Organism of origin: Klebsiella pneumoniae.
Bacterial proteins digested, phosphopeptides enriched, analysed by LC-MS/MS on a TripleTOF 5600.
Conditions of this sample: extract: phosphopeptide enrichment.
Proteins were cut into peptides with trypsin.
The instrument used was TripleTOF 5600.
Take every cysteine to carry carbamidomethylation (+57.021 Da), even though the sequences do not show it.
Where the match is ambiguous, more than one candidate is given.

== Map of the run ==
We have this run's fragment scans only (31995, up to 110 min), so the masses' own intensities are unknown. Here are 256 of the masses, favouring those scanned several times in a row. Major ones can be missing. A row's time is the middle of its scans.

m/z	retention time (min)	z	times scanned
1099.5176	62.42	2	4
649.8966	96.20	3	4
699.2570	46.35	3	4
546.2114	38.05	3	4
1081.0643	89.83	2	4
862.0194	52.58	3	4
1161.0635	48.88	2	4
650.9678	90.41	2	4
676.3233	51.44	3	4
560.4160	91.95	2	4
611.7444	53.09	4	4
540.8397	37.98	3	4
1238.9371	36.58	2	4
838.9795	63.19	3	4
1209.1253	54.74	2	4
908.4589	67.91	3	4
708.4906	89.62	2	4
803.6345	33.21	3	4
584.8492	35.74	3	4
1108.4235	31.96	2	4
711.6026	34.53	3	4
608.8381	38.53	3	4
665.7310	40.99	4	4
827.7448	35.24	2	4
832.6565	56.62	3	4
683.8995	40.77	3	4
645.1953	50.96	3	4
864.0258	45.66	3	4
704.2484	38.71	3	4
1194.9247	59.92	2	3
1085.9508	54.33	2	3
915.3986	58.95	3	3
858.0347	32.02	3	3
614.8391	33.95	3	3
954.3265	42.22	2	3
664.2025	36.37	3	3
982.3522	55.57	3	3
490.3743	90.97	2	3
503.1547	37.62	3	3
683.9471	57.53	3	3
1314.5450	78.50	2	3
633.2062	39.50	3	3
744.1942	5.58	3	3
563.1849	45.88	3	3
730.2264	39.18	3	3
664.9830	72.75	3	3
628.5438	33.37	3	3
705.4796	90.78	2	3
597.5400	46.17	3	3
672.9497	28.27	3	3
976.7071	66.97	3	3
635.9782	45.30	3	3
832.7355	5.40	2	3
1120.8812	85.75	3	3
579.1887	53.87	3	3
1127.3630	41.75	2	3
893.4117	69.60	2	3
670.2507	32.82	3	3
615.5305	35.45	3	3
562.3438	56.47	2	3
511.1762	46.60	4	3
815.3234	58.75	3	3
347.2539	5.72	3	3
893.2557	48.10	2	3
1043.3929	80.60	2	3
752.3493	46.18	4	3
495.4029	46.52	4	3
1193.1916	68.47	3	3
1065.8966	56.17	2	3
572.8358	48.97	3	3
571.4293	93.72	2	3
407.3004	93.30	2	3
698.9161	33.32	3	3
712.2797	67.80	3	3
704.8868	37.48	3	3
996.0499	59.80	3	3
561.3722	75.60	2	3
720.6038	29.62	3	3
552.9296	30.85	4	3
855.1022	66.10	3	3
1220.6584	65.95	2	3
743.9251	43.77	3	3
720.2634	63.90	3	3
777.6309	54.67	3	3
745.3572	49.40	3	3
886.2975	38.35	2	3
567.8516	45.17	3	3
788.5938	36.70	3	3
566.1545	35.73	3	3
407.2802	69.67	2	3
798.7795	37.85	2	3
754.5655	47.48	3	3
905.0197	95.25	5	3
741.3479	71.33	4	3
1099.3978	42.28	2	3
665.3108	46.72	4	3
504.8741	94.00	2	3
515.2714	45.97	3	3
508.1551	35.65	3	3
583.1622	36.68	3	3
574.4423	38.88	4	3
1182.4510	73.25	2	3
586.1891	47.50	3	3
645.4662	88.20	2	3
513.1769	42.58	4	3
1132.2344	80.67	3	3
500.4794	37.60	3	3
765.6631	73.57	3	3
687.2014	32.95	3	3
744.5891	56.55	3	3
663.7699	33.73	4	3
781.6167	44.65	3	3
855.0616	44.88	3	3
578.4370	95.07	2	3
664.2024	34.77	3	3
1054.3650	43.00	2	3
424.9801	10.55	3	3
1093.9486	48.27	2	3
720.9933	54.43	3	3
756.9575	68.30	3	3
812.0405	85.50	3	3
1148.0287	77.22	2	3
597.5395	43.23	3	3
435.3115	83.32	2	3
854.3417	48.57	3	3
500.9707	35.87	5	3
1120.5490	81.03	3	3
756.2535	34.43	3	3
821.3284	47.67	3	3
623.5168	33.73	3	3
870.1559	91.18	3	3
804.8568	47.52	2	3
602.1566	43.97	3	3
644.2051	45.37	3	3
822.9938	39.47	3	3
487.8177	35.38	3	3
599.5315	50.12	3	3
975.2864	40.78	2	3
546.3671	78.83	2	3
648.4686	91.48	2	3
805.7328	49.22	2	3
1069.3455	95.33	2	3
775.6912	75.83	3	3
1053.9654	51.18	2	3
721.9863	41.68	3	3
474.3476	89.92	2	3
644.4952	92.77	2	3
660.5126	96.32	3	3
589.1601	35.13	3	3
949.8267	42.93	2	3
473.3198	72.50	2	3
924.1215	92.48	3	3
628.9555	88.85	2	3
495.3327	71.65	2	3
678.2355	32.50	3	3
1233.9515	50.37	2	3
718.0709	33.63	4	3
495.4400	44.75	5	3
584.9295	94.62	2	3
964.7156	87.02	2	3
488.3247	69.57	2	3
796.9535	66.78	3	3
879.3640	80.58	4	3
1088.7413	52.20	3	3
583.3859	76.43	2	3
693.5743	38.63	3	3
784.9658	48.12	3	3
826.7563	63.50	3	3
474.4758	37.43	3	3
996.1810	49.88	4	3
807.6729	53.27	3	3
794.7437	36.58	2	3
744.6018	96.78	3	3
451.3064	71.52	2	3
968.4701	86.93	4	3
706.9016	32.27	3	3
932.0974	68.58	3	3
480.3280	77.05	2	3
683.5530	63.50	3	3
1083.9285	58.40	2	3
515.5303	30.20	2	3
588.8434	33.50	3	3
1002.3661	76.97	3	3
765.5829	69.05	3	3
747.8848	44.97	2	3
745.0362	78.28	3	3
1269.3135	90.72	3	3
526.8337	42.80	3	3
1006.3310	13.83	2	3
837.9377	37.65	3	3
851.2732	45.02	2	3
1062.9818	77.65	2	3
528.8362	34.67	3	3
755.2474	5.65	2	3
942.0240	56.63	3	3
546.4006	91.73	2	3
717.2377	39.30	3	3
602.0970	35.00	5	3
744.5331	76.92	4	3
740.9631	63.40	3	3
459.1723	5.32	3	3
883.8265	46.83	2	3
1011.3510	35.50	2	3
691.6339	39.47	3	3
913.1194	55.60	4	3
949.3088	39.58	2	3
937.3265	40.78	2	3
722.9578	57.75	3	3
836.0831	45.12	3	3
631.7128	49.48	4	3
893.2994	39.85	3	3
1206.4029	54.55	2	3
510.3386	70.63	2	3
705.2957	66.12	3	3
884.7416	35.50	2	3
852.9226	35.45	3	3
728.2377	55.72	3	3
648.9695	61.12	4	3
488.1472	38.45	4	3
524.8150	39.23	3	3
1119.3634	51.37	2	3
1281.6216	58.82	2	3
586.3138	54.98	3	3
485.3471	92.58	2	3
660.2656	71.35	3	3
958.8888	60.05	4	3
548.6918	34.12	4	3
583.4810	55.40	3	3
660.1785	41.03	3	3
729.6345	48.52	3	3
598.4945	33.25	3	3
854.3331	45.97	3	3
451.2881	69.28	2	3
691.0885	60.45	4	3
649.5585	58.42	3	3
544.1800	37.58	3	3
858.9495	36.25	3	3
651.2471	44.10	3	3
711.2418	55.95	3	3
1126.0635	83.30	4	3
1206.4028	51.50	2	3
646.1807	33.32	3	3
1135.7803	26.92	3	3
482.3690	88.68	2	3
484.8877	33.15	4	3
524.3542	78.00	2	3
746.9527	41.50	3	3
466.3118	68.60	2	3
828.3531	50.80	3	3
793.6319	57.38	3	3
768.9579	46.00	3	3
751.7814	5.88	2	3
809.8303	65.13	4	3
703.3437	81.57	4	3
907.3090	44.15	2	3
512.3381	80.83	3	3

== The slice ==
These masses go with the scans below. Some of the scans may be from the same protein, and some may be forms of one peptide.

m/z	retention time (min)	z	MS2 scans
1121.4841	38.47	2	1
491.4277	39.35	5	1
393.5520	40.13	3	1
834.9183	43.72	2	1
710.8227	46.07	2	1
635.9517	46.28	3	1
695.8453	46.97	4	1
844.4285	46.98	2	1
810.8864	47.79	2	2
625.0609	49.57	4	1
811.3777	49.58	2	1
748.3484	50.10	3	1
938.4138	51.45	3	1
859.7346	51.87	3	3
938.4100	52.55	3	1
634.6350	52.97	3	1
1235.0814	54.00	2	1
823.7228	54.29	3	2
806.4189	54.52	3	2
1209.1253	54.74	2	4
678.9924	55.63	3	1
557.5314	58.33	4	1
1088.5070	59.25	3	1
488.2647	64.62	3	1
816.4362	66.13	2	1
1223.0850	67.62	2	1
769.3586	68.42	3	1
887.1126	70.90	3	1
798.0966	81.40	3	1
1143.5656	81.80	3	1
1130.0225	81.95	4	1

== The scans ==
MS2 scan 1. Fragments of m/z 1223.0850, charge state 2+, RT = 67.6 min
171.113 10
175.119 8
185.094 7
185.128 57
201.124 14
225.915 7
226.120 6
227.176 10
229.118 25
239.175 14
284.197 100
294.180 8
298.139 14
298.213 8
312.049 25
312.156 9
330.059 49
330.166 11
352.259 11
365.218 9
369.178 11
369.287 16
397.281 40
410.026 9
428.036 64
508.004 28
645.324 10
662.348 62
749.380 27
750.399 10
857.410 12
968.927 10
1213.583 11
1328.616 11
Peak labels:
171.113 → int AV
185.094 → int SP
185.128 → b2
227.176 → int LI
284.197 → b3
294.180 → y2
298.139 → int PAE
312.156 → int ITD-H2O
330.166 → int ITD
365.218 → y3
369.178 → int PAEA
369.287 → a4
397.281 → b4
645.324 → y6-NH3
662.348 → y6
749.380 → y7
1213.583 → y11
1328.616 → y12
Possible peptides:
1) IAVLITDDFEDSEFTSPAEAFK 90%
Source protein: Glutamine amidotransferase (B5L96_24620, A0A422Z9V3)

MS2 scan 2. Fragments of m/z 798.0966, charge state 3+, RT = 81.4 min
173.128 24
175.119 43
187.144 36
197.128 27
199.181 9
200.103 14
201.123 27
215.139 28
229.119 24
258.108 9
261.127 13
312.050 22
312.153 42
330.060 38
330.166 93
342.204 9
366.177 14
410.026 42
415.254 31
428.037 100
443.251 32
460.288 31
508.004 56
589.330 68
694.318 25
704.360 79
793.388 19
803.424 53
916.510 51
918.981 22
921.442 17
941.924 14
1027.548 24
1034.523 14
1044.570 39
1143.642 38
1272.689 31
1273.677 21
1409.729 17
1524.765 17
Peak labels:
175.119 → y1
187.144 → a2
197.128 → b2-H2O
200.103 → int AQ
201.123 → int DL-CO
215.139 → b2
229.119 → int DL
312.153 → b3-H2O
330.166 → b3
342.204 → int DLI
366.177 → int LDH
415.254 → a4
443.251 → b4
460.288 → y4
589.330 → y5
704.360 → y6
803.424 → y7
916.510 → y8
918.981 → y16++
1027.548 → y9-NH3
1044.570 → y9
1143.642 → y10
1272.689 → y11
1409.729 → y12
1524.765 → y13
Possible peptides:
1) LTDLIAQLDHEVQLVDETLAR 99%
Source protein: Phage shock protein PspA (pspA, A0ABD7NYX3)

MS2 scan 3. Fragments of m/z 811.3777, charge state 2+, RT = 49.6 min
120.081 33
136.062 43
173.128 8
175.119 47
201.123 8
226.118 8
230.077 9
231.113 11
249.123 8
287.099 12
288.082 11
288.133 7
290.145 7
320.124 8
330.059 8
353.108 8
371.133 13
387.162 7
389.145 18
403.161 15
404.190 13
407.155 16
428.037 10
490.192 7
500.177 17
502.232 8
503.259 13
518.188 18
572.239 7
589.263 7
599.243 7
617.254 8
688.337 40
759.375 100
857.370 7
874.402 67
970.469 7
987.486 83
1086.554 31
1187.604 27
Peak labels:
120.081 → immonium F
173.128 → int TV-CO
175.119 → y1
201.123 → int TV
230.077 → int ND
231.113 → int FT-H2O
249.123 → int FT
288.082 → b3
290.145 → y2
320.124 → int N[Deamidated]GF
387.162 → y3-NH3
404.190 → y3
503.259 → y4
518.188 → b5-H2O
617.254 → b6-H2O
688.337 → y6
759.375 → y7
857.370 → y8-NH3
874.402 → y8
987.486 → y9
1086.554 → y10
1187.604 → y11
Possible peptides:
1) DN[Deamidated]GFTVLDAGQVNDR 75%
Source protein: Agmatinase (speB, A6TDU9), if the peptide is right

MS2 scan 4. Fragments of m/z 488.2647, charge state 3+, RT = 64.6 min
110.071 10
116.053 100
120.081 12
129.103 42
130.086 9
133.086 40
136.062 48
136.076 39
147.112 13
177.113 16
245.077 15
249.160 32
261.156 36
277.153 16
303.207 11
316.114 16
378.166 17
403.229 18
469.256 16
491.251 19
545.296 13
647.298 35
Peak labels:
129.103 → y1-H2O
130.086 → y1-NH3
136.076 → immonium Y
147.112 → y1
249.160 → a2
261.156 → y2
277.153 → b2
316.114 → int DEA
403.229 → y4
491.251 → b4
647.298 → y6
Possible peptides:
1) YLVDVILDEAANK 99%
Source protein: 6-phosphogluconate dehydrogenase, decarboxylating (gnd, P41576)

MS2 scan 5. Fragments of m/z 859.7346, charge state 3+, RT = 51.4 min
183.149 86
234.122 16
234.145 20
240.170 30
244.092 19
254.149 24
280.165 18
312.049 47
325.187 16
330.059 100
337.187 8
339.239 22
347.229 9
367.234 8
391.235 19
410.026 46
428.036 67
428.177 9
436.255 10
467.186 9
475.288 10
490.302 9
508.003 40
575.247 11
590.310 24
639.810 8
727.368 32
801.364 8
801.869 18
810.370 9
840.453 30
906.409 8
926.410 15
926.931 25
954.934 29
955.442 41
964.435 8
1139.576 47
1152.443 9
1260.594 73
Peak labels:
234.145 → y2
244.092 → int GGE
254.149 → b3
339.239 → a4
347.229 → y3
367.234 → b4
428.177 → int PSGGE
436.255 → b5-H2O
475.288 → y4
575.247 → int PSGGEF
590.310 → y5
727.368 → y6
840.453 → y7
1139.576 → y10
Possible peptides:
1) VGPISVGPSGGEFSS[Phospho]PSDLHDQLSK 65%
2) VGPISVGPSGGEFS[Phospho]SPSDLHDQLSK 10%
3) VGPISVGPS[Phospho]GGEFSSPSDLHDQLSK 5%
4) VGPIS[Phospho]VGPSGGEFSSPSDLHDQLSK 5%
Source protein: DUF1471 domain-containing protein (H7U16_09620, A0A7X1HWT5)

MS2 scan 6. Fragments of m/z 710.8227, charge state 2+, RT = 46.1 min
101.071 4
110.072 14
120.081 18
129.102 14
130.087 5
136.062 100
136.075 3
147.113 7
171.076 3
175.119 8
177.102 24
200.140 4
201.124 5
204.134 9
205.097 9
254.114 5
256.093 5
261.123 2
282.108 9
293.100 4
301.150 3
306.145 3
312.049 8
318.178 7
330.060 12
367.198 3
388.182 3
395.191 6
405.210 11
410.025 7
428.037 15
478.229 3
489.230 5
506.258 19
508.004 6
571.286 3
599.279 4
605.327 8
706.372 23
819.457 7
Peak labels:
120.081 → immonium F
129.102 → y1-H2O
130.087 → y1-NH3
147.113 → y1
177.102 → a2
204.134 → y2
205.097 → b2
301.150 → y3-NH3
306.145 → b3
318.178 → y3
388.182 → y4-NH3
405.210 → y4
489.230 → y5-NH3
506.258 → y5
605.327 → y6
706.372 → y7
819.457 → y8
Possible peptides:
1) GFTS[Phospho]EITVTSNGK 95%
Source protein: Phosphocarrier protein HPr (ptsH, P16481)

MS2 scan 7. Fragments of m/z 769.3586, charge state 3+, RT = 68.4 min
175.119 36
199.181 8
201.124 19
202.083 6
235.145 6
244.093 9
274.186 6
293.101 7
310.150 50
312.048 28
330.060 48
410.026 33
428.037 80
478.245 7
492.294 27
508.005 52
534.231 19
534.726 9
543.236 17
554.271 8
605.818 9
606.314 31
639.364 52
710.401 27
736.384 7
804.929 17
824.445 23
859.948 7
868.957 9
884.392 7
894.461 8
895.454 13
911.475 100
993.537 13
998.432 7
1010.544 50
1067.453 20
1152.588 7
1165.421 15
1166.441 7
Peak labels:
175.119 → y1
201.124 → int SL
202.083 → int NS
478.245 → b5-H3PO4
492.294 → y4
543.236 → b10-H3PO4++
639.364 → y5
710.401 → y6
824.445 → y7
884.392 → b8-H3PO4
911.475 → y8
998.432 → b9-H3PO4
1010.544 → y9
Possible peptides:
1) S[Phospho]TLGHQYDNSLVSNAFGFLR 50%
2) ST[Phospho]LGHQYDNSLVSNAFGFLR 45%
Source protein: Agmatinase (speB, A6TDU9)

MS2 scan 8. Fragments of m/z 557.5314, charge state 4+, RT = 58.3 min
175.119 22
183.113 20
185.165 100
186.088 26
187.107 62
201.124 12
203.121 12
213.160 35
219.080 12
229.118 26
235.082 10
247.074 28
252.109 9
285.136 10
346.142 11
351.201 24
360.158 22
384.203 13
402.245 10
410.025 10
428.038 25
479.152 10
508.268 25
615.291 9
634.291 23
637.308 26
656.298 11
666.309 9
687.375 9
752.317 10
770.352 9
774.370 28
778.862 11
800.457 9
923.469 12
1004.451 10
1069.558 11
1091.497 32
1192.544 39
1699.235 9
Peak labels:
175.119 → y1
185.165 → a2
201.124 → int LD-CO
213.160 → b2
219.080 → int DM-CO
229.118 → int LD
247.074 → int DM
252.109 → int NH
346.142 → int DMV
360.158 → int LDM
508.268 → y3
637.308 → y4
656.298 → y10-H2O++
770.352 → y12-NH3++
774.370 → y5
778.862 → y12++
1004.451 → y7
1091.497 → y8
1192.544 → y9
Possible peptides:
1) IVLDMVLNHTSTEHEWFR 99%
Source protein: Alpha,alpha-phosphotrehalase (treA_3, A0A2X3FNY1)

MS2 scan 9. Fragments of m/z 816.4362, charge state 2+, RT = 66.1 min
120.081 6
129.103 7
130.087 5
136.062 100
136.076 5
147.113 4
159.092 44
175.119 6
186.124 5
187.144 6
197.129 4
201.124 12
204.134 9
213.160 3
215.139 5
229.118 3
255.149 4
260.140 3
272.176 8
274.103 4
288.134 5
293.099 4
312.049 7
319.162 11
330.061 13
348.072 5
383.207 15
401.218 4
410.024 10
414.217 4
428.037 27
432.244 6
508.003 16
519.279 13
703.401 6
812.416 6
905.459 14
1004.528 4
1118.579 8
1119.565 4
Peak labels:
129.103 → y1-H2O
130.087 → y1-NH3
147.113 → y1
159.092 → immonium W
186.124 → y2-H2O
187.144 → a2
197.129 → b2-H2O
204.134 → y2
215.139 → b2
274.103 → int SDA
319.162 → y3
383.207 → b3-H2O
401.218 → b3
414.217 → int WLN
432.244 → y4
519.279 → y5
703.401 → y7
905.459 → y9
1004.528 → y10
1118.579 → y11
Possible peptides:
1) LTWLNVSDALSIDGK 99%
Source protein: C-lysozyme inhibitor (ivy, A0A2U0MHC2)

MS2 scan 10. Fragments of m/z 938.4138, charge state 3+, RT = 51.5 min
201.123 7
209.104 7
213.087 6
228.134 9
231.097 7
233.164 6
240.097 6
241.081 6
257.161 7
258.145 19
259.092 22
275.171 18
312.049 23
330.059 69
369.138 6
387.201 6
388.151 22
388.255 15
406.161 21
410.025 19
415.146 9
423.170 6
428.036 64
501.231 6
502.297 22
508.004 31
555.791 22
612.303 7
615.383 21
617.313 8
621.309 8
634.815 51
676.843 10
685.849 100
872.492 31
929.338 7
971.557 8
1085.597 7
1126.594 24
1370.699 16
Peak labels:
231.097 → a2
241.081 → b2-H2O
257.161 → y2-H2O
258.145 → y2-NH3
259.092 → b2
275.171 → y2
388.151 → b3-H2O
388.255 → y3
406.161 → b3
415.146 → int PDSD
501.231 → b4-H2O
502.297 → y4
615.383 → y5
872.492 → y7
971.557 → y8
1085.597 → y9
Possible peptides:
1) EEFLANNPDSDEES[Phospho]ANVEQLNIQK 60%
2) EEFLANNPDS[Phospho]DEESANVEQLNIQK 25%
Source protein: Acidic protein msyB (NCTC9128_07483, A0A2X3F7Q5)

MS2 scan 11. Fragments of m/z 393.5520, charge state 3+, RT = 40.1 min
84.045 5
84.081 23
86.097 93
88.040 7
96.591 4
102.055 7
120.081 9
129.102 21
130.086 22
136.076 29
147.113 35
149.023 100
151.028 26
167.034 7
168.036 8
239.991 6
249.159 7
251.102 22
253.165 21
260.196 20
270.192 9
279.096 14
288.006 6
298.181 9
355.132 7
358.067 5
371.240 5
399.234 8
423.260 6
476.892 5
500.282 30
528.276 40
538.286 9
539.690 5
Peak labels:
84.045 → immonium E-H2O
84.081 → immonium K-NH3
86.097 → immonium L/I
88.040 → immonium D
102.055 → immonium E
129.102 → y1-H2O
130.086 → y1-NH3
136.076 → immonium Y
147.113 → y1
251.102 → int DY-CO
253.165 → b2-NH3
260.196 → y2
270.192 → b2
279.096 → int DY
371.240 → a3
399.234 → b3
423.260 → y3
500.282 → a4
528.276 → b4
538.286 → y4
Possible peptides:
1) LREELDYLK 99%
Source protein: Transcription elongation factor GreA (greA, A0A377V8U9)

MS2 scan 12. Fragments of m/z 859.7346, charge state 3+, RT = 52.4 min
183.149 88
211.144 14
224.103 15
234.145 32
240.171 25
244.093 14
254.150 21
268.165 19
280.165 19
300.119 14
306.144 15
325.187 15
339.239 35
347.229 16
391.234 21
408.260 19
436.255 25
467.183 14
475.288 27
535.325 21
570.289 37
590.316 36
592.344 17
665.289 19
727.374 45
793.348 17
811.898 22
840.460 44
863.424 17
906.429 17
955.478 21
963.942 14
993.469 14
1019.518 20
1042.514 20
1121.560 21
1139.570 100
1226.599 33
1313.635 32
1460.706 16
Peak labels:
183.149 → int PI-CO
211.144 → int PI
234.145 → y2
244.093 → int DQ
254.150 → b3
268.165 → int GPI
300.119 → int PSD
347.229 → y3
436.255 → b5-H2O
475.288 → y4
535.325 → b6-H2O
570.289 → y10++
590.316 → y5
592.344 → b7-H2O
665.289 → int PSDLHD
727.374 → y6
840.460 → y7
955.478 → y8
963.942 → y19-H3PO4++
1019.518 → b12-H3PO4
1042.514 → y9
1121.560 → y10-H2O
1139.570 → y10
1226.599 → y11
1313.635 → y12
1460.706 → y13
Possible peptides:
1) VGPISVGPS[Phospho]GGEFSSPSDLHDQLSK 55%
2) VGPIS[Phospho]VGPSGGEFSSPSDLHDQLSK 40%
Source protein: DUF1471 domain-containing protein (H7U16_09620, A0A7X1HWT5)

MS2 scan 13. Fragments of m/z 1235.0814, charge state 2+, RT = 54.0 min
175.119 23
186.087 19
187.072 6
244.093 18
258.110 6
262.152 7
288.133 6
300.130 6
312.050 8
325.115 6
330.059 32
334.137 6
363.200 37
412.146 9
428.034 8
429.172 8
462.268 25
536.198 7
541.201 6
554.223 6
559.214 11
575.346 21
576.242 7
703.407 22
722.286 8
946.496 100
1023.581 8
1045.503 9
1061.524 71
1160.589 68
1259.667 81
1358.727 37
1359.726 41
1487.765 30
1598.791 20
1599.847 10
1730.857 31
Peak labels:
175.119 → y1
186.087 → b2
187.072 → int GE
244.093 → int DQ
258.110 → int QE
262.152 → y2
300.130 → b4
334.137 → int GEF
363.200 → y3
412.146 → b5-NH3
429.172 → b5
462.268 → y4
536.198 → int YDQE
554.223 → int FYDQ
559.214 → b6-NH3
575.346 → y5
576.242 → b6
703.407 → y6
722.286 → b7-NH3
946.496 → y8
1061.524 → y9
1160.589 → y10
1259.667 → y11
1358.727 → y12
1359.726 → y12 M+1
1487.765 → y13
1598.791 → y14-NH3
1730.857 → y15
Possible peptides:
1) NAGGEFYDQEVVVDNEQLVTSR 99%
Source protein: Glutamine amidotransferase (B5L96_24620, A0A422Z9V3)

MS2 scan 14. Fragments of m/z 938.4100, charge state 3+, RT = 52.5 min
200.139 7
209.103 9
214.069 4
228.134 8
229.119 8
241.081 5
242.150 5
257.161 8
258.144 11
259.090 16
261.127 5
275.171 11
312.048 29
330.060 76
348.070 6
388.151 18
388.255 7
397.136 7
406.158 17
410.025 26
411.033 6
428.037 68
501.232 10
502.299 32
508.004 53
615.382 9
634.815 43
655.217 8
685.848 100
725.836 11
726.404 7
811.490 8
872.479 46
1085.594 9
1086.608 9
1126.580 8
Peak labels:
241.081 → b2-H2O
257.161 → y2-H2O
258.144 → y2-NH3
259.090 → b2
275.171 → y2
388.151 → b3-H2O
388.255 → y3
406.158 → b3
501.232 → b4-H2O
502.299 → y4
615.382 → y5
726.404 → y6-NH3
872.479 → y7
1085.594 → y9
Possible peptides:
1) EEFLANNPDSDEES[Phospho]ANVEQLNIQK 60%
2) EEFLANNPDS[Phospho]DEESANVEQLNIQK 25%
Source protein: Acidic protein msyB (NCTC9128_07483, A0A2X3F7Q5)

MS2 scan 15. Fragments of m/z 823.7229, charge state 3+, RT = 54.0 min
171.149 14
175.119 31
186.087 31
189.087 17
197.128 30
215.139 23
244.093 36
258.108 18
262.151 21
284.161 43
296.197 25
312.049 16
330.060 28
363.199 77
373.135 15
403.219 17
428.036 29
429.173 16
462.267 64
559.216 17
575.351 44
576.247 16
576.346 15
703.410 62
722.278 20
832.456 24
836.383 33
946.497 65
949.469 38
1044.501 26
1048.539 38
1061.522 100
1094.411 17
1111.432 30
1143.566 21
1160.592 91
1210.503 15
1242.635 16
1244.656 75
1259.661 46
Same neutral mass as scan 13, at another charge and at about the same time. The peaks in common include that scan's y3, y4, y5, y6, y8, y9, y10 and y11.
Peak labels:
175.119 → y1
186.087 → b2
244.093 → int DQ
258.108 → int QE
262.151 → y2
363.199 → y3
373.135 → int DQE
429.173 → b5
462.267 → y4
559.216 → b6-NH3
575.351 → y5
576.247 → b6
703.410 → y6
722.278 → b7-NH3
832.456 → y7
946.497 → y8
1044.501 → y9-NH3
1061.522 → y9
1094.411 → b10-NH3
1111.432 → b10
1143.566 → y10-NH3
1160.592 → y10
1210.503 → b11
1242.635 → y11-NH3
1259.661 → y11
Possible peptides:
1) NAGGEFYDQEVVVDNEQLVTSR 99%
Source protein: Glutamine amidotransferase (B5L96_24620, A0A422Z9V3)
Further peaks fit a co-eluting peptide: STLTPVVISNMDEIK [z=2] - b2 189.087, b4 403.219, y7 836.383, y8 949.469, y9 1048.539, y11 1244.656

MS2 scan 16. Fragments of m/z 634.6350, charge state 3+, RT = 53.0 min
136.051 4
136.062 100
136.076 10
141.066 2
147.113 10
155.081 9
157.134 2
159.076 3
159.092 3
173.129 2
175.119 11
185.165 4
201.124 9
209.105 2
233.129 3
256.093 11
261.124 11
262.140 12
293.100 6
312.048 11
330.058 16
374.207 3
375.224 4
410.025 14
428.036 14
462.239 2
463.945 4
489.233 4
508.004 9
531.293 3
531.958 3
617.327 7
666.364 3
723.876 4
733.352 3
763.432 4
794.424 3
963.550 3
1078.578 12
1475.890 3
Peak labels:
136.076 → immonium Y
147.113 → y1
262.140 → y2
374.207 → int PYL
375.224 → y3
489.233 → int PYLD
617.327 → y5-H2O
666.364 → y12-H3PO4++
723.876 → y13-H3PO4++
763.432 → y6
963.550 → y8
1078.578 → y9
Possible peptides:
1) AGAGTDS[Phospho]AIDSLKPYLDK 90%
Source protein: 6-phosphogluconate dehydrogenase, decarboxylating (gnd, P41576)

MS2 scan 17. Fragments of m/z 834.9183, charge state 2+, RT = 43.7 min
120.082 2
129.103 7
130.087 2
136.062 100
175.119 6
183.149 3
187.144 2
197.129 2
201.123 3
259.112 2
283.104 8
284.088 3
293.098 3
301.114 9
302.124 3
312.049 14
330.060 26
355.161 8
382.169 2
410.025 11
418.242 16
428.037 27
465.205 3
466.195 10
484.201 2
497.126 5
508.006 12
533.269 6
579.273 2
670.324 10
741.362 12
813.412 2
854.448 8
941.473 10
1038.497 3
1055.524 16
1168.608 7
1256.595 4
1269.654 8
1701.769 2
Peak labels:
175.119 → y1
283.104 → b3-H2O
284.088 → b3-NH3
301.114 → b3
382.169 → b4-H2O
418.242 → y4
484.201 → b5-NH3
533.269 → y5
670.324 → y6
741.362 → y7
854.448 → y8
941.473 → y9
1038.497 → y10-NH3
1055.524 → y10
1168.608 → y11
1269.654 → y12
Possible peptides:
1) QGDVTLNSLAHDAATR 99%
Source protein: C-lysozyme inhibitor (ivy, A0A2U0MHC2)

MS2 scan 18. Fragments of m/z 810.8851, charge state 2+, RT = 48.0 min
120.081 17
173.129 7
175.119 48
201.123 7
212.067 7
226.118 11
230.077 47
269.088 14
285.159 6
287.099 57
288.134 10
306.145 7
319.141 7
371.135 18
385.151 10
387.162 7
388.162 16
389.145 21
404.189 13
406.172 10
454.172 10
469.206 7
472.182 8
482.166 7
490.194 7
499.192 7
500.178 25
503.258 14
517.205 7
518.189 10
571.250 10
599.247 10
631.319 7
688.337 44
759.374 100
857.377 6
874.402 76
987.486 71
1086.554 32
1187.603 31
Peak labels:
120.081 → immonium F
173.129 → int TV-CO
175.119 → y1
201.123 → int TV
212.067 → b2-H2O
230.077 → b2
269.088 → b3-H2O
287.099 → b3
288.134 → int GFT-H2O
306.145 → int GFT
319.141 → int NGF
387.162 → y3-NH3
404.189 → y3
503.258 → y4
517.205 → b5-H2O
518.189 → b5-NH3
631.319 → y5
688.337 → y6
759.374 → y7
857.377 → y8-NH3
874.402 → y8
987.486 → y9
1086.554 → y10
1187.603 → y11
Possible peptides:
1) DNGFTVLDAGQVNDR 99%
Source protein: Agmatinase (speB, A6TDU9)

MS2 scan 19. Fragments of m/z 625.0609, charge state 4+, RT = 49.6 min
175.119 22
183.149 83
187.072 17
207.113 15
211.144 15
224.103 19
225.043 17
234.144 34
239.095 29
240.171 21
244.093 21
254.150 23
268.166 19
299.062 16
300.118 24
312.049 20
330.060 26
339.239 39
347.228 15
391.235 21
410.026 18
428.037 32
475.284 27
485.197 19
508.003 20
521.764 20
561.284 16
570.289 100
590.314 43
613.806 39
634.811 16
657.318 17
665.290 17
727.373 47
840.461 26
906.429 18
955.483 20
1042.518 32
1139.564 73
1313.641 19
Peak labels:
183.149 → int PI-CO
187.072 → int GE
211.144 → int PI
234.144 → y2
244.093 → int DQ
254.150 → b3
268.166 → int GPI
300.118 → int PSD
347.228 → y3
475.284 → y4
521.764 → y9++
561.284 → y10-H2O++
570.289 → y10++
590.314 → y5
613.806 → y11++
657.318 → y12++
665.290 → int PSDLHD
727.373 → y6
840.461 → y7
955.483 → y8
1042.518 → y9
1139.564 → y10
1313.641 → y12
Possible peptides:
1) VGPISVGPSGGEFSSPSDLHDQLSK 99%
Source protein: DUF1471 domain-containing protein (H7U16_09620, A0A7X1HWT5)

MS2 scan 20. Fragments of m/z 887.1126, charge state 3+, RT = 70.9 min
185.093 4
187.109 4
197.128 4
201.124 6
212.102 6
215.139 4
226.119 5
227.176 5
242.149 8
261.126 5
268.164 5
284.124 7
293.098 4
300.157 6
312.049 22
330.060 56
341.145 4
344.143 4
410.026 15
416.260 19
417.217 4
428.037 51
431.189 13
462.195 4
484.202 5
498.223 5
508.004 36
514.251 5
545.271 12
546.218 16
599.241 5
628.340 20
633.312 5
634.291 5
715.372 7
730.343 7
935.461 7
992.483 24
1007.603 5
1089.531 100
Peak labels:
212.102 → int PGG
268.164 → int LPG
284.124 → int PGE
300.157 → b3
341.145 → int PDQ
416.260 → y3
514.251 → b5
545.271 → y10++
546.218 → int PGEFD
628.340 → y5
715.372 → y6
935.461 → y8
992.483 → y9
1089.531 → y10
Possible peptides:
1) AIDDVTPGEFDALLLPGGYSPDQLR 90%
Source protein: Glutamine amidotransferase (B5L96_24620, A0A422Z9V3)

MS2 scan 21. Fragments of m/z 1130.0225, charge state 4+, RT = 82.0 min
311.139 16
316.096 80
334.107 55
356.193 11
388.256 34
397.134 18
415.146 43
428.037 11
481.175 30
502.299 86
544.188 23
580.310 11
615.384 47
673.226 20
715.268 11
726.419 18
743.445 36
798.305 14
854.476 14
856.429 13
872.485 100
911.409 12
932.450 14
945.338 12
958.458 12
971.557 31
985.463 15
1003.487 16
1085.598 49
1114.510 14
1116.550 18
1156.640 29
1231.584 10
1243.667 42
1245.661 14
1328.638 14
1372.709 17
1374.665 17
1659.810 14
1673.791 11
Peak labels:
311.139 → int FY
316.096 → b3-H2O
334.107 → b3
356.193 → int QLN
388.256 → y3
415.146 → int PDSD
481.175 → b4
502.299 → y4
544.188 → int PDSDE
615.384 → y5
726.419 → y6-NH3
743.445 → y6
798.305 → b7-H2O
854.476 → y7-H2O
872.485 → y7
911.409 → b8-H2O
958.458 → y17++
971.557 → y8
1085.598 → y9
1156.640 → y10
1243.667 → y11
1372.709 → y12
Possible peptides:
1) DSMFYATLEEAIDAAREEFLANNPDSDEESANVEQLNIQK 90%
Source protein: Acidic protein msyB (NCTC9128_07483, A0A2X3F7Q5)

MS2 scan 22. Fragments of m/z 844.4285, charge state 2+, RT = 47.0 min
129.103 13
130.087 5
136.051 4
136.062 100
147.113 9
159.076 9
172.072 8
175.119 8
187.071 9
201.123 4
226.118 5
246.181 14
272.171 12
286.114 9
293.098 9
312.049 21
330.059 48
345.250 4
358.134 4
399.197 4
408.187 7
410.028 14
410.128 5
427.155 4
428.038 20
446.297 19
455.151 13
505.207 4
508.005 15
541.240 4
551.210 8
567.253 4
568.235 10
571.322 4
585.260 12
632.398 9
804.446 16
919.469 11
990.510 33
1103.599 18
Peak labels:
129.103 → y1-H2O
130.087 → y1-NH3
147.113 → y1
159.076 → a2
187.071 → b2
246.181 → y2
286.114 → int NGN
345.250 → y3
358.134 → b4
399.197 → int NGNL
446.297 → y4
455.151 → b5-NH3
567.253 → b6-H2O
568.235 → b6-NH3
585.260 → b6
632.398 → y6
804.446 → y8
919.469 → y9
990.510 → y10
1103.599 → y11
Possible peptides:
1) DANGNLLADGDSVTVVK 99%
Source protein: Protein YjdM (SAMEA104567804_03009, A0AB74QQ50)

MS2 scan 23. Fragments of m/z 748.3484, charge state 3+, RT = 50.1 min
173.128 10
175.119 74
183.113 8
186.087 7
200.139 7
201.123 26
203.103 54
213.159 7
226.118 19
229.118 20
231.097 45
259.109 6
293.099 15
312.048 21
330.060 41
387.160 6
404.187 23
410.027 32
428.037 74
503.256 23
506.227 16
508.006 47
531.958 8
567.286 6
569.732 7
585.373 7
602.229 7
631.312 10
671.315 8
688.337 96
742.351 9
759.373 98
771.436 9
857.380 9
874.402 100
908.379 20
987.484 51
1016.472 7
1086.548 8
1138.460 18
Peak labels:
173.128 → int TV-CO
175.119 → y1
183.113 → int TV-H2O
186.087 → int GQ
201.123 → int TV
203.103 → a2
213.159 → int VL
229.118 → int LD
231.097 → b2
387.160 → y3-NH3
404.187 → y3
503.256 → y4
506.227 → int FDKD
569.732 → b10-H2O++
631.312 → y5
671.315 → y6-NH3
688.337 → y6
759.373 → y7
857.380 → y8-NH3
874.402 → y8
987.484 → y9
1086.548 → y10
1138.460 → b10-H2O
Possible peptides:
1) TEFDKDN[Deamidated]GFTVLDAGQVNDR via the M+1 peak 90%
Source protein: Agmatinase (speB, A6TDU9)

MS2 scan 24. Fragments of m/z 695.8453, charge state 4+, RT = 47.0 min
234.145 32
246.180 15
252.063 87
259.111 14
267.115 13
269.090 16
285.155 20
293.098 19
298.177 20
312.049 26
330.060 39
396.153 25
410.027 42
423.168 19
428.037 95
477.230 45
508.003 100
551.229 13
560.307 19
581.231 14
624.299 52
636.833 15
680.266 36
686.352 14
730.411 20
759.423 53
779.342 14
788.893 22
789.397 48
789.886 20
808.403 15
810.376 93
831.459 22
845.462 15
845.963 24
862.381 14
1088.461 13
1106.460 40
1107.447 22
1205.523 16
Peak labels:
246.180 → y2
267.115 → a2
423.168 → b3
551.229 → b4
680.266 → b5
759.423 → y14-H3PO4++
779.342 → b6
808.403 → y14++
845.462 → y16-H3PO4++
845.963 → y16-H3PO4++ M+1
862.381 → b7-H2O
Possible peptides:
1) M[Oxidation]FQQEVTITAPNGLHT[Phospho]RPAAQFVK 90%
Source protein: Phosphocarrier protein HPr (ptsH, P16481)

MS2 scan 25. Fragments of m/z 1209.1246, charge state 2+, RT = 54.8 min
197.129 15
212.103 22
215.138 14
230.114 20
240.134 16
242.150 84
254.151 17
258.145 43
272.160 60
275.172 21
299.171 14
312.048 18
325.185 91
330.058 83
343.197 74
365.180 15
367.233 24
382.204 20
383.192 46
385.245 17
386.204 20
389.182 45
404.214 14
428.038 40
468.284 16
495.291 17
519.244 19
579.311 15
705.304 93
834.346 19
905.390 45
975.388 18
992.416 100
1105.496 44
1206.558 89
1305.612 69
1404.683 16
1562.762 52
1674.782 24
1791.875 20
Peak labels:
197.129 → int TL-H2O
212.103 → int QT-H2O
215.138 → int TL
230.114 → int QT
242.150 → b2
254.151 → int TLG-H2O
258.145 → y2-NH3
272.160 → int TLG
275.172 → y2
325.185 → b3-H2O
343.197 → b3
385.245 → int TLGL
386.204 → y3-H2O
404.214 → y3
495.291 → b5-H2O
519.244 → y4
705.304 → y6
834.346 → y7
905.390 → y8
975.388 → y9-NH3
992.416 → y9
1105.496 → y10
1206.558 → y11
1305.612 → y12
1404.683 → y13
1562.762 → y15
1791.875 → y17
Possible peptides:
1) LQTLGLTQGTVVTLSAEGEDEQK 99%
Source protein: Phosphocarrier protein HPr (ptsH, P16481)

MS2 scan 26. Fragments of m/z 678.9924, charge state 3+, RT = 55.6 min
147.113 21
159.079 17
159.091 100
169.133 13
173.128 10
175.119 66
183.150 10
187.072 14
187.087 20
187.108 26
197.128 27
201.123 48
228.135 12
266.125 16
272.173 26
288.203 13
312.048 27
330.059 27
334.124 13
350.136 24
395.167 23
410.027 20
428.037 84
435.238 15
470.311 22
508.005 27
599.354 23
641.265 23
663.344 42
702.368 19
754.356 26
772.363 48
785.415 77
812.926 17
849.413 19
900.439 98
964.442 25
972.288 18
Peak labels:
159.091 → immonium W
175.119 → y1
266.125 → b3
288.203 → y2
395.167 → b4
435.238 → y3
470.311 → y4-CH4SO
599.354 → y5-CH4SO
641.265 → b6-H2O
663.344 → y5
754.356 → b7-H2O
772.363 → b7
785.415 → y7-CH4SO
849.413 → y7
900.439 → y8-CH4SO
964.442 → y8
Possible peptides:
1) AGHEYTLWLDGEEVM[Oxidation]IR 99%
Source protein: UPF0231 protein KPN78578_01240 (KPN78578_01240, A6T4R4)

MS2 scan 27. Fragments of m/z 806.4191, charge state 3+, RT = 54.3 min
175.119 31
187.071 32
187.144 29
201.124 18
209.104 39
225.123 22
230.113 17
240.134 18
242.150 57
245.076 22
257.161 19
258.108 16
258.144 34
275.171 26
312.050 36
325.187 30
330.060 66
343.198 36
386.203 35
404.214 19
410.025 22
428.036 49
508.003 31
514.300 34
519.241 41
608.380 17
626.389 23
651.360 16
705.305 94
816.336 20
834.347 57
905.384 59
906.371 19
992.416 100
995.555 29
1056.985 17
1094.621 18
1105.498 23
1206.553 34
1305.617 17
The same neutral mass as scan 25, in a different charge state. Recurring here: scan 25's y4, y6, y7, y8, y9, y10, y11 and y12.
Peak labels:
187.071 → int EG
201.124 → int TV
225.123 → b2-NH3
230.113 → int QT
242.150 → b2
245.076 → int ED
257.161 → y2-H2O
258.108 → int EQ
258.144 → y2-NH3
275.171 → y2
325.187 → b3-H2O
343.198 → b3
386.203 → y3-H2O
404.214 → y3
519.241 → y4
608.380 → b6-H2O
626.389 → b6
705.305 → y6
816.336 → y7-H2O
834.347 → y7
905.384 → y8
992.416 → y9
995.555 → b10-H2O
1094.621 → b11-H2O
1105.498 → y10
1206.553 → y11
1305.617 → y12
Possible peptides:
1) LQTLGLTQGTVVTLSAEGEDEQK 99%
Source protein: Phosphocarrier protein HPr (ptsH, P16481)

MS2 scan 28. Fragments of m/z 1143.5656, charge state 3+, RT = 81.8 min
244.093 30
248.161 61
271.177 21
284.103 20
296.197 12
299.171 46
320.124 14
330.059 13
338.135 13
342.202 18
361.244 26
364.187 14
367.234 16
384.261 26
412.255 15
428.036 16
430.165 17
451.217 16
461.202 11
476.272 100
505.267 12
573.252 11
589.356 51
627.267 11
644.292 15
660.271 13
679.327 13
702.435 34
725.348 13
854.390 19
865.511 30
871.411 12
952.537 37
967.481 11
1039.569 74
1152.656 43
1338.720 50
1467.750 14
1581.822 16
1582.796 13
Peak labels:
244.093 → int NE
248.161 → y2
271.177 → a4
299.171 → b4
320.124 → int SSY-H2O
338.135 → int SSY
342.202 → int LID
361.244 → y3
364.187 → int SYL
384.261 → a5
412.255 → b5
451.217 → int LSSY
476.272 → y4
505.267 → int YLID
589.356 → y5
702.435 → y6
725.348 → b8-NH3
854.390 → b9-NH3
865.511 → y7
871.411 → b9
952.537 → y8
967.481 → b10-NH3
1039.569 → y9
1152.656 → y10
1338.720 → y12
1467.750 → y13
1581.822 → y14
Possible peptides:
1) GGLALSNEELAQTFTEWNEGELSSYLIDITK 99%
Source protein: 6-phosphogluconate dehydrogenase, decarboxylating (gnd, P41576)

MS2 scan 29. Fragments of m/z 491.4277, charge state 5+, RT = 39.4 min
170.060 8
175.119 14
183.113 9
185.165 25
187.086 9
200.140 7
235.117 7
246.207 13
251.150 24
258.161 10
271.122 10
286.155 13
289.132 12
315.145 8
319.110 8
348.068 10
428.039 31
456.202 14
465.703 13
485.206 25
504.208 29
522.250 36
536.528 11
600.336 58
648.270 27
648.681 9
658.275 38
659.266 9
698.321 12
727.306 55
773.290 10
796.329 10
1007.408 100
Peak labels:
175.119 → y1
235.117 → int PH
289.132 → int CK
315.145 → int WQ
485.206 → y12+++
504.208 → y8++
648.270 → y10++
658.275 → y5
727.306 → y12++
773.290 → y6
1007.408 → y8
Possible peptides:
1) LGSESWQVLSACKPHDCGHER 90%
Source protein: C-lysozyme inhibitor (ivy, A0A2U0MHC2)

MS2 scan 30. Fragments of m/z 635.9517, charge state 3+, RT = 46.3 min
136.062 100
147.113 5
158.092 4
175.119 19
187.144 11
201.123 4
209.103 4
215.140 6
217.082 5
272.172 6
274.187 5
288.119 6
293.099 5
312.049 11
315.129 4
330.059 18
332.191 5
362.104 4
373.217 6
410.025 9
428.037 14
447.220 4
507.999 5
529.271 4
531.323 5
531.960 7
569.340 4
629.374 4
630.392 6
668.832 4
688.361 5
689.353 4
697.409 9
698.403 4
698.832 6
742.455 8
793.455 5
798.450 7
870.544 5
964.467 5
Peak labels:
158.092 → y1-NH3
175.119 → y1
272.172 → y2
373.217 → y3
569.340 → y5-H3PO4
697.409 → y7-H3PO4
798.450 → y8-H3PO4
Possible peptides:
1) KDGGDFDQFTGAT[Phospho]ITPR 75%
2) KDGGDFDQFTGATIT[Phospho]PR 10%
Source protein: Ion-translocating oxidoreductase complex subunit G (rsxG, A0A6G4RII4)
Further peaks fit a co-eluting peptide: TLAEGQNVEFEIQDGQK [z=3] - y1 147.113, b2 215.140, y3 332.191, y4 447.220, y6 688.361, y8 964.467

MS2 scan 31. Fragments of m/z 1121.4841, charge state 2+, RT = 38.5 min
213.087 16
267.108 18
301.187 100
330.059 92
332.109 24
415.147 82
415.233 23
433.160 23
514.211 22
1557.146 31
Peak labels:
301.187 → y3
332.109 → b3
415.147 → b4-H2O
415.233 → y4
433.160 → b4
514.211 → b5-H2O
Possible peptides:
1) SDETVSLYQNADDCSAANPGK 60%
Source protein: UPF0441 protein KPN78578_33850 (KPN78578_33850, A6TE25), if the peptide is right

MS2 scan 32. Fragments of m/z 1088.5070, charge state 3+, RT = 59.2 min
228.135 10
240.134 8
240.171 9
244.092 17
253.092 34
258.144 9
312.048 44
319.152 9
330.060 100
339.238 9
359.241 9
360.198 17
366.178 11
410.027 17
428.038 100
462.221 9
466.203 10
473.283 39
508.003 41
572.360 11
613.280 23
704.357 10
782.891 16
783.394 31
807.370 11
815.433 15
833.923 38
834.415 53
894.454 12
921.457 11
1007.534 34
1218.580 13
Peak labels:
319.152 → b3-H2O
360.198 → y3
466.203 → b4
473.283 → y4
572.360 → y5
613.280 → b5
815.433 → y7
894.454 → b8
1007.534 → b9
Possible peptides:
1) HAQEFPLAIWQTGSGTQSN[Deamidated]M[Oxidation]NMNEVLANR via the M+2 peak 40%
2) HAQEFPLAIWQTGSGTQSNM[Oxidation]N[Deamidated]MNEVLANR via the M+2 peak 20%
3) HAQEFPLAIWQ[Deamidated]TGSGTQSNM[Oxidation]NMNEVLANR via the M+2 peak 10%
4) HAQEFPLAIWQTGSGTQ[Deamidated]SNM[Oxidation]NMNEVLANR via the M+2 peak 10%
Source protein: Fumarate hydratase class II (fumC, A0ABD7NPN3), if the peptide is right

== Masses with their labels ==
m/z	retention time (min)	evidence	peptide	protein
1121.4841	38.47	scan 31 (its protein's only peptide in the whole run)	SDETVSLYQNADDCSAANPGK (uncertain)	KPN78578_33850, if the peptide is right (rests on one peptide)
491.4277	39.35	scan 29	LGSESWQVLSACKPHDCGHER	ivy
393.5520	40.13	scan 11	LREELDYLK	greA
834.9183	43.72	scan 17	QGDVTLNSLAHDAATR	ivy
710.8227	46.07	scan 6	GFTS[Phospho]EITVTSNGK	ptsH
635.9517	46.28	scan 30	KDGGDFDQFTGAT[Phospho]ITPR (site uncertain)	rsxG
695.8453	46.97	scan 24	M[Oxidation]FQQEVTITAPNGLHT[Phospho]RPAAQFVK	ptsH
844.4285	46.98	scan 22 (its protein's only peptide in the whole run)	DANGNLLADGDSVTVVK	Protein YjdM (A0AB74QQ50) (rests on one peptide)
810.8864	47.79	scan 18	DNGFTVLDAGQVNDR	speB
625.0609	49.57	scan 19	VGPISVGPSGGEFSSPSDLHDQLSK	DUF1471 domain-containing protein (A0A7X1HWT5)
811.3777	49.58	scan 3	DN[Deamidated]GFTVLDAGQVNDR (uncertain)	speB, if the peptide is right
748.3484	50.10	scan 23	TEFDKDN[Deamidated]GFTVLDAGQVNDR via the M+1 peak	speB
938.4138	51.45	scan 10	EEFLANNPDSDEES[Phospho]ANVEQLNIQK (site uncertain)	Acidic protein msyB (A0A2X3F7Q5)
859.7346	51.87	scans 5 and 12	VGPISVGPSGGEFSS[Phospho]PSDLHDQLSK (site uncertain)	DUF1471 domain-containing protein (A0A7X1HWT5)
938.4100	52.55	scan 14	EEFLANNPDSDEES[Phospho]ANVEQLNIQK (site uncertain)	Acidic protein msyB (A0A2X3F7Q5)
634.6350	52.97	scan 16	AGAGTDS[Phospho]AIDSLKPYLDK	gnd
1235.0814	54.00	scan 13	NAGGEFYDQEVVVDNEQLVTSR	Glutamine amidotransferase (A0A422Z9V3)
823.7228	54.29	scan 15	NAGGEFYDQEVVVDNEQLVTSR	Glutamine amidotransferase (A0A422Z9V3)
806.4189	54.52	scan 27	LQTLGLTQGTVVTLSAEGEDEQK	ptsH
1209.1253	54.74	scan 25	LQTLGLTQGTVVTLSAEGEDEQK	ptsH
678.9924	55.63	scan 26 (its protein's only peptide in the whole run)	AGHEYTLWLDGEEVM[Oxidation]IR	KPN78578_01240 (rests on one peptide)
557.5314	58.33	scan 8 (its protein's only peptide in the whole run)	IVLDMVLNHTSTEHEWFR	Alpha,alpha-phosphotrehalase (A0A2X3FNY1) (rests on one peptide)
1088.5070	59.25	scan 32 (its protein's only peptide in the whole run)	HAQEFPLAIWQTGSGTQSN[Deamidated]M[Oxidation]NMNEVLANR via the M+2 peak (only a guess)	fumC, if the peptide is right (rests on one peptide)
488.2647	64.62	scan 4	YLVDVILDEAANK	gnd
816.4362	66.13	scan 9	LTWLNVSDALSIDGK	ivy
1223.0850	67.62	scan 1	IAVLITDDFEDSEFTSPAEAFK	Glutamine amidotransferase (A0A422Z9V3)
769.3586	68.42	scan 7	S[Phospho]TLGHQYDNSLVSNAFGFLR (site uncertain)	speB
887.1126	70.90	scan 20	AIDDVTPGEFDALLLPGGYSPDQLR	Glutamine amidotransferase (A0A422Z9V3)
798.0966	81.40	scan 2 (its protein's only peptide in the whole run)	LTDLIAQLDHEVQLVDETLAR	pspA (rests on one peptide)
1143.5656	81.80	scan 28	GGLALSNEELAQTFTEWNEGELSSYLIDITK	gnd
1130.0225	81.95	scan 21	DSMFYATLEEAIDAAREEFLANNPDSDEESANVEQLNIQK	Acidic protein msyB (A0A2X3F7Q5)

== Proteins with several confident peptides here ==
- Scans 1, 13, 15 and 20: 3 peptides of Glutamine amidotransferase (B5L96_24620, A0A422Z9V3). These scans cover residues 5-26, 57-81 and 133-154 of its 178 residues.
- Scans 4, 16 and 28: 3 peptides of 6-phosphogluconate dehydrogenase, decarboxylating (gnd, P41576). These scans cover residues 76-93, 206-236 and 248-260 of its 468 residues.
- Scans 6, 24, 25 and 27: 3 peptides of Phosphocarrier protein HPr (ptsH, P16481). These scans cover residues 1-24, 28-40 and 50-72 of its 85 residues.
- Scans 7, 18 and 23: 3 peptides of Agmatinase (speB, A6TDU9). These scans cover residues 2-21 and 188-207 of its 306 residues. Scan 3 may belong here too.
- Scans 9, 17 and 29: 3 peptides of C-lysozyme inhibitor (ivy, A0A2U0MHC2). These scans cover residues 47-62, 92-112 and 140-154 of its 175 residues.
- Scans 10, 14 and 21: 2 peptides of Acidic protein msyB (NCTC9128_07483, A0A2X3F7Q5). These scans cover residues 4-43 of its 156 residues.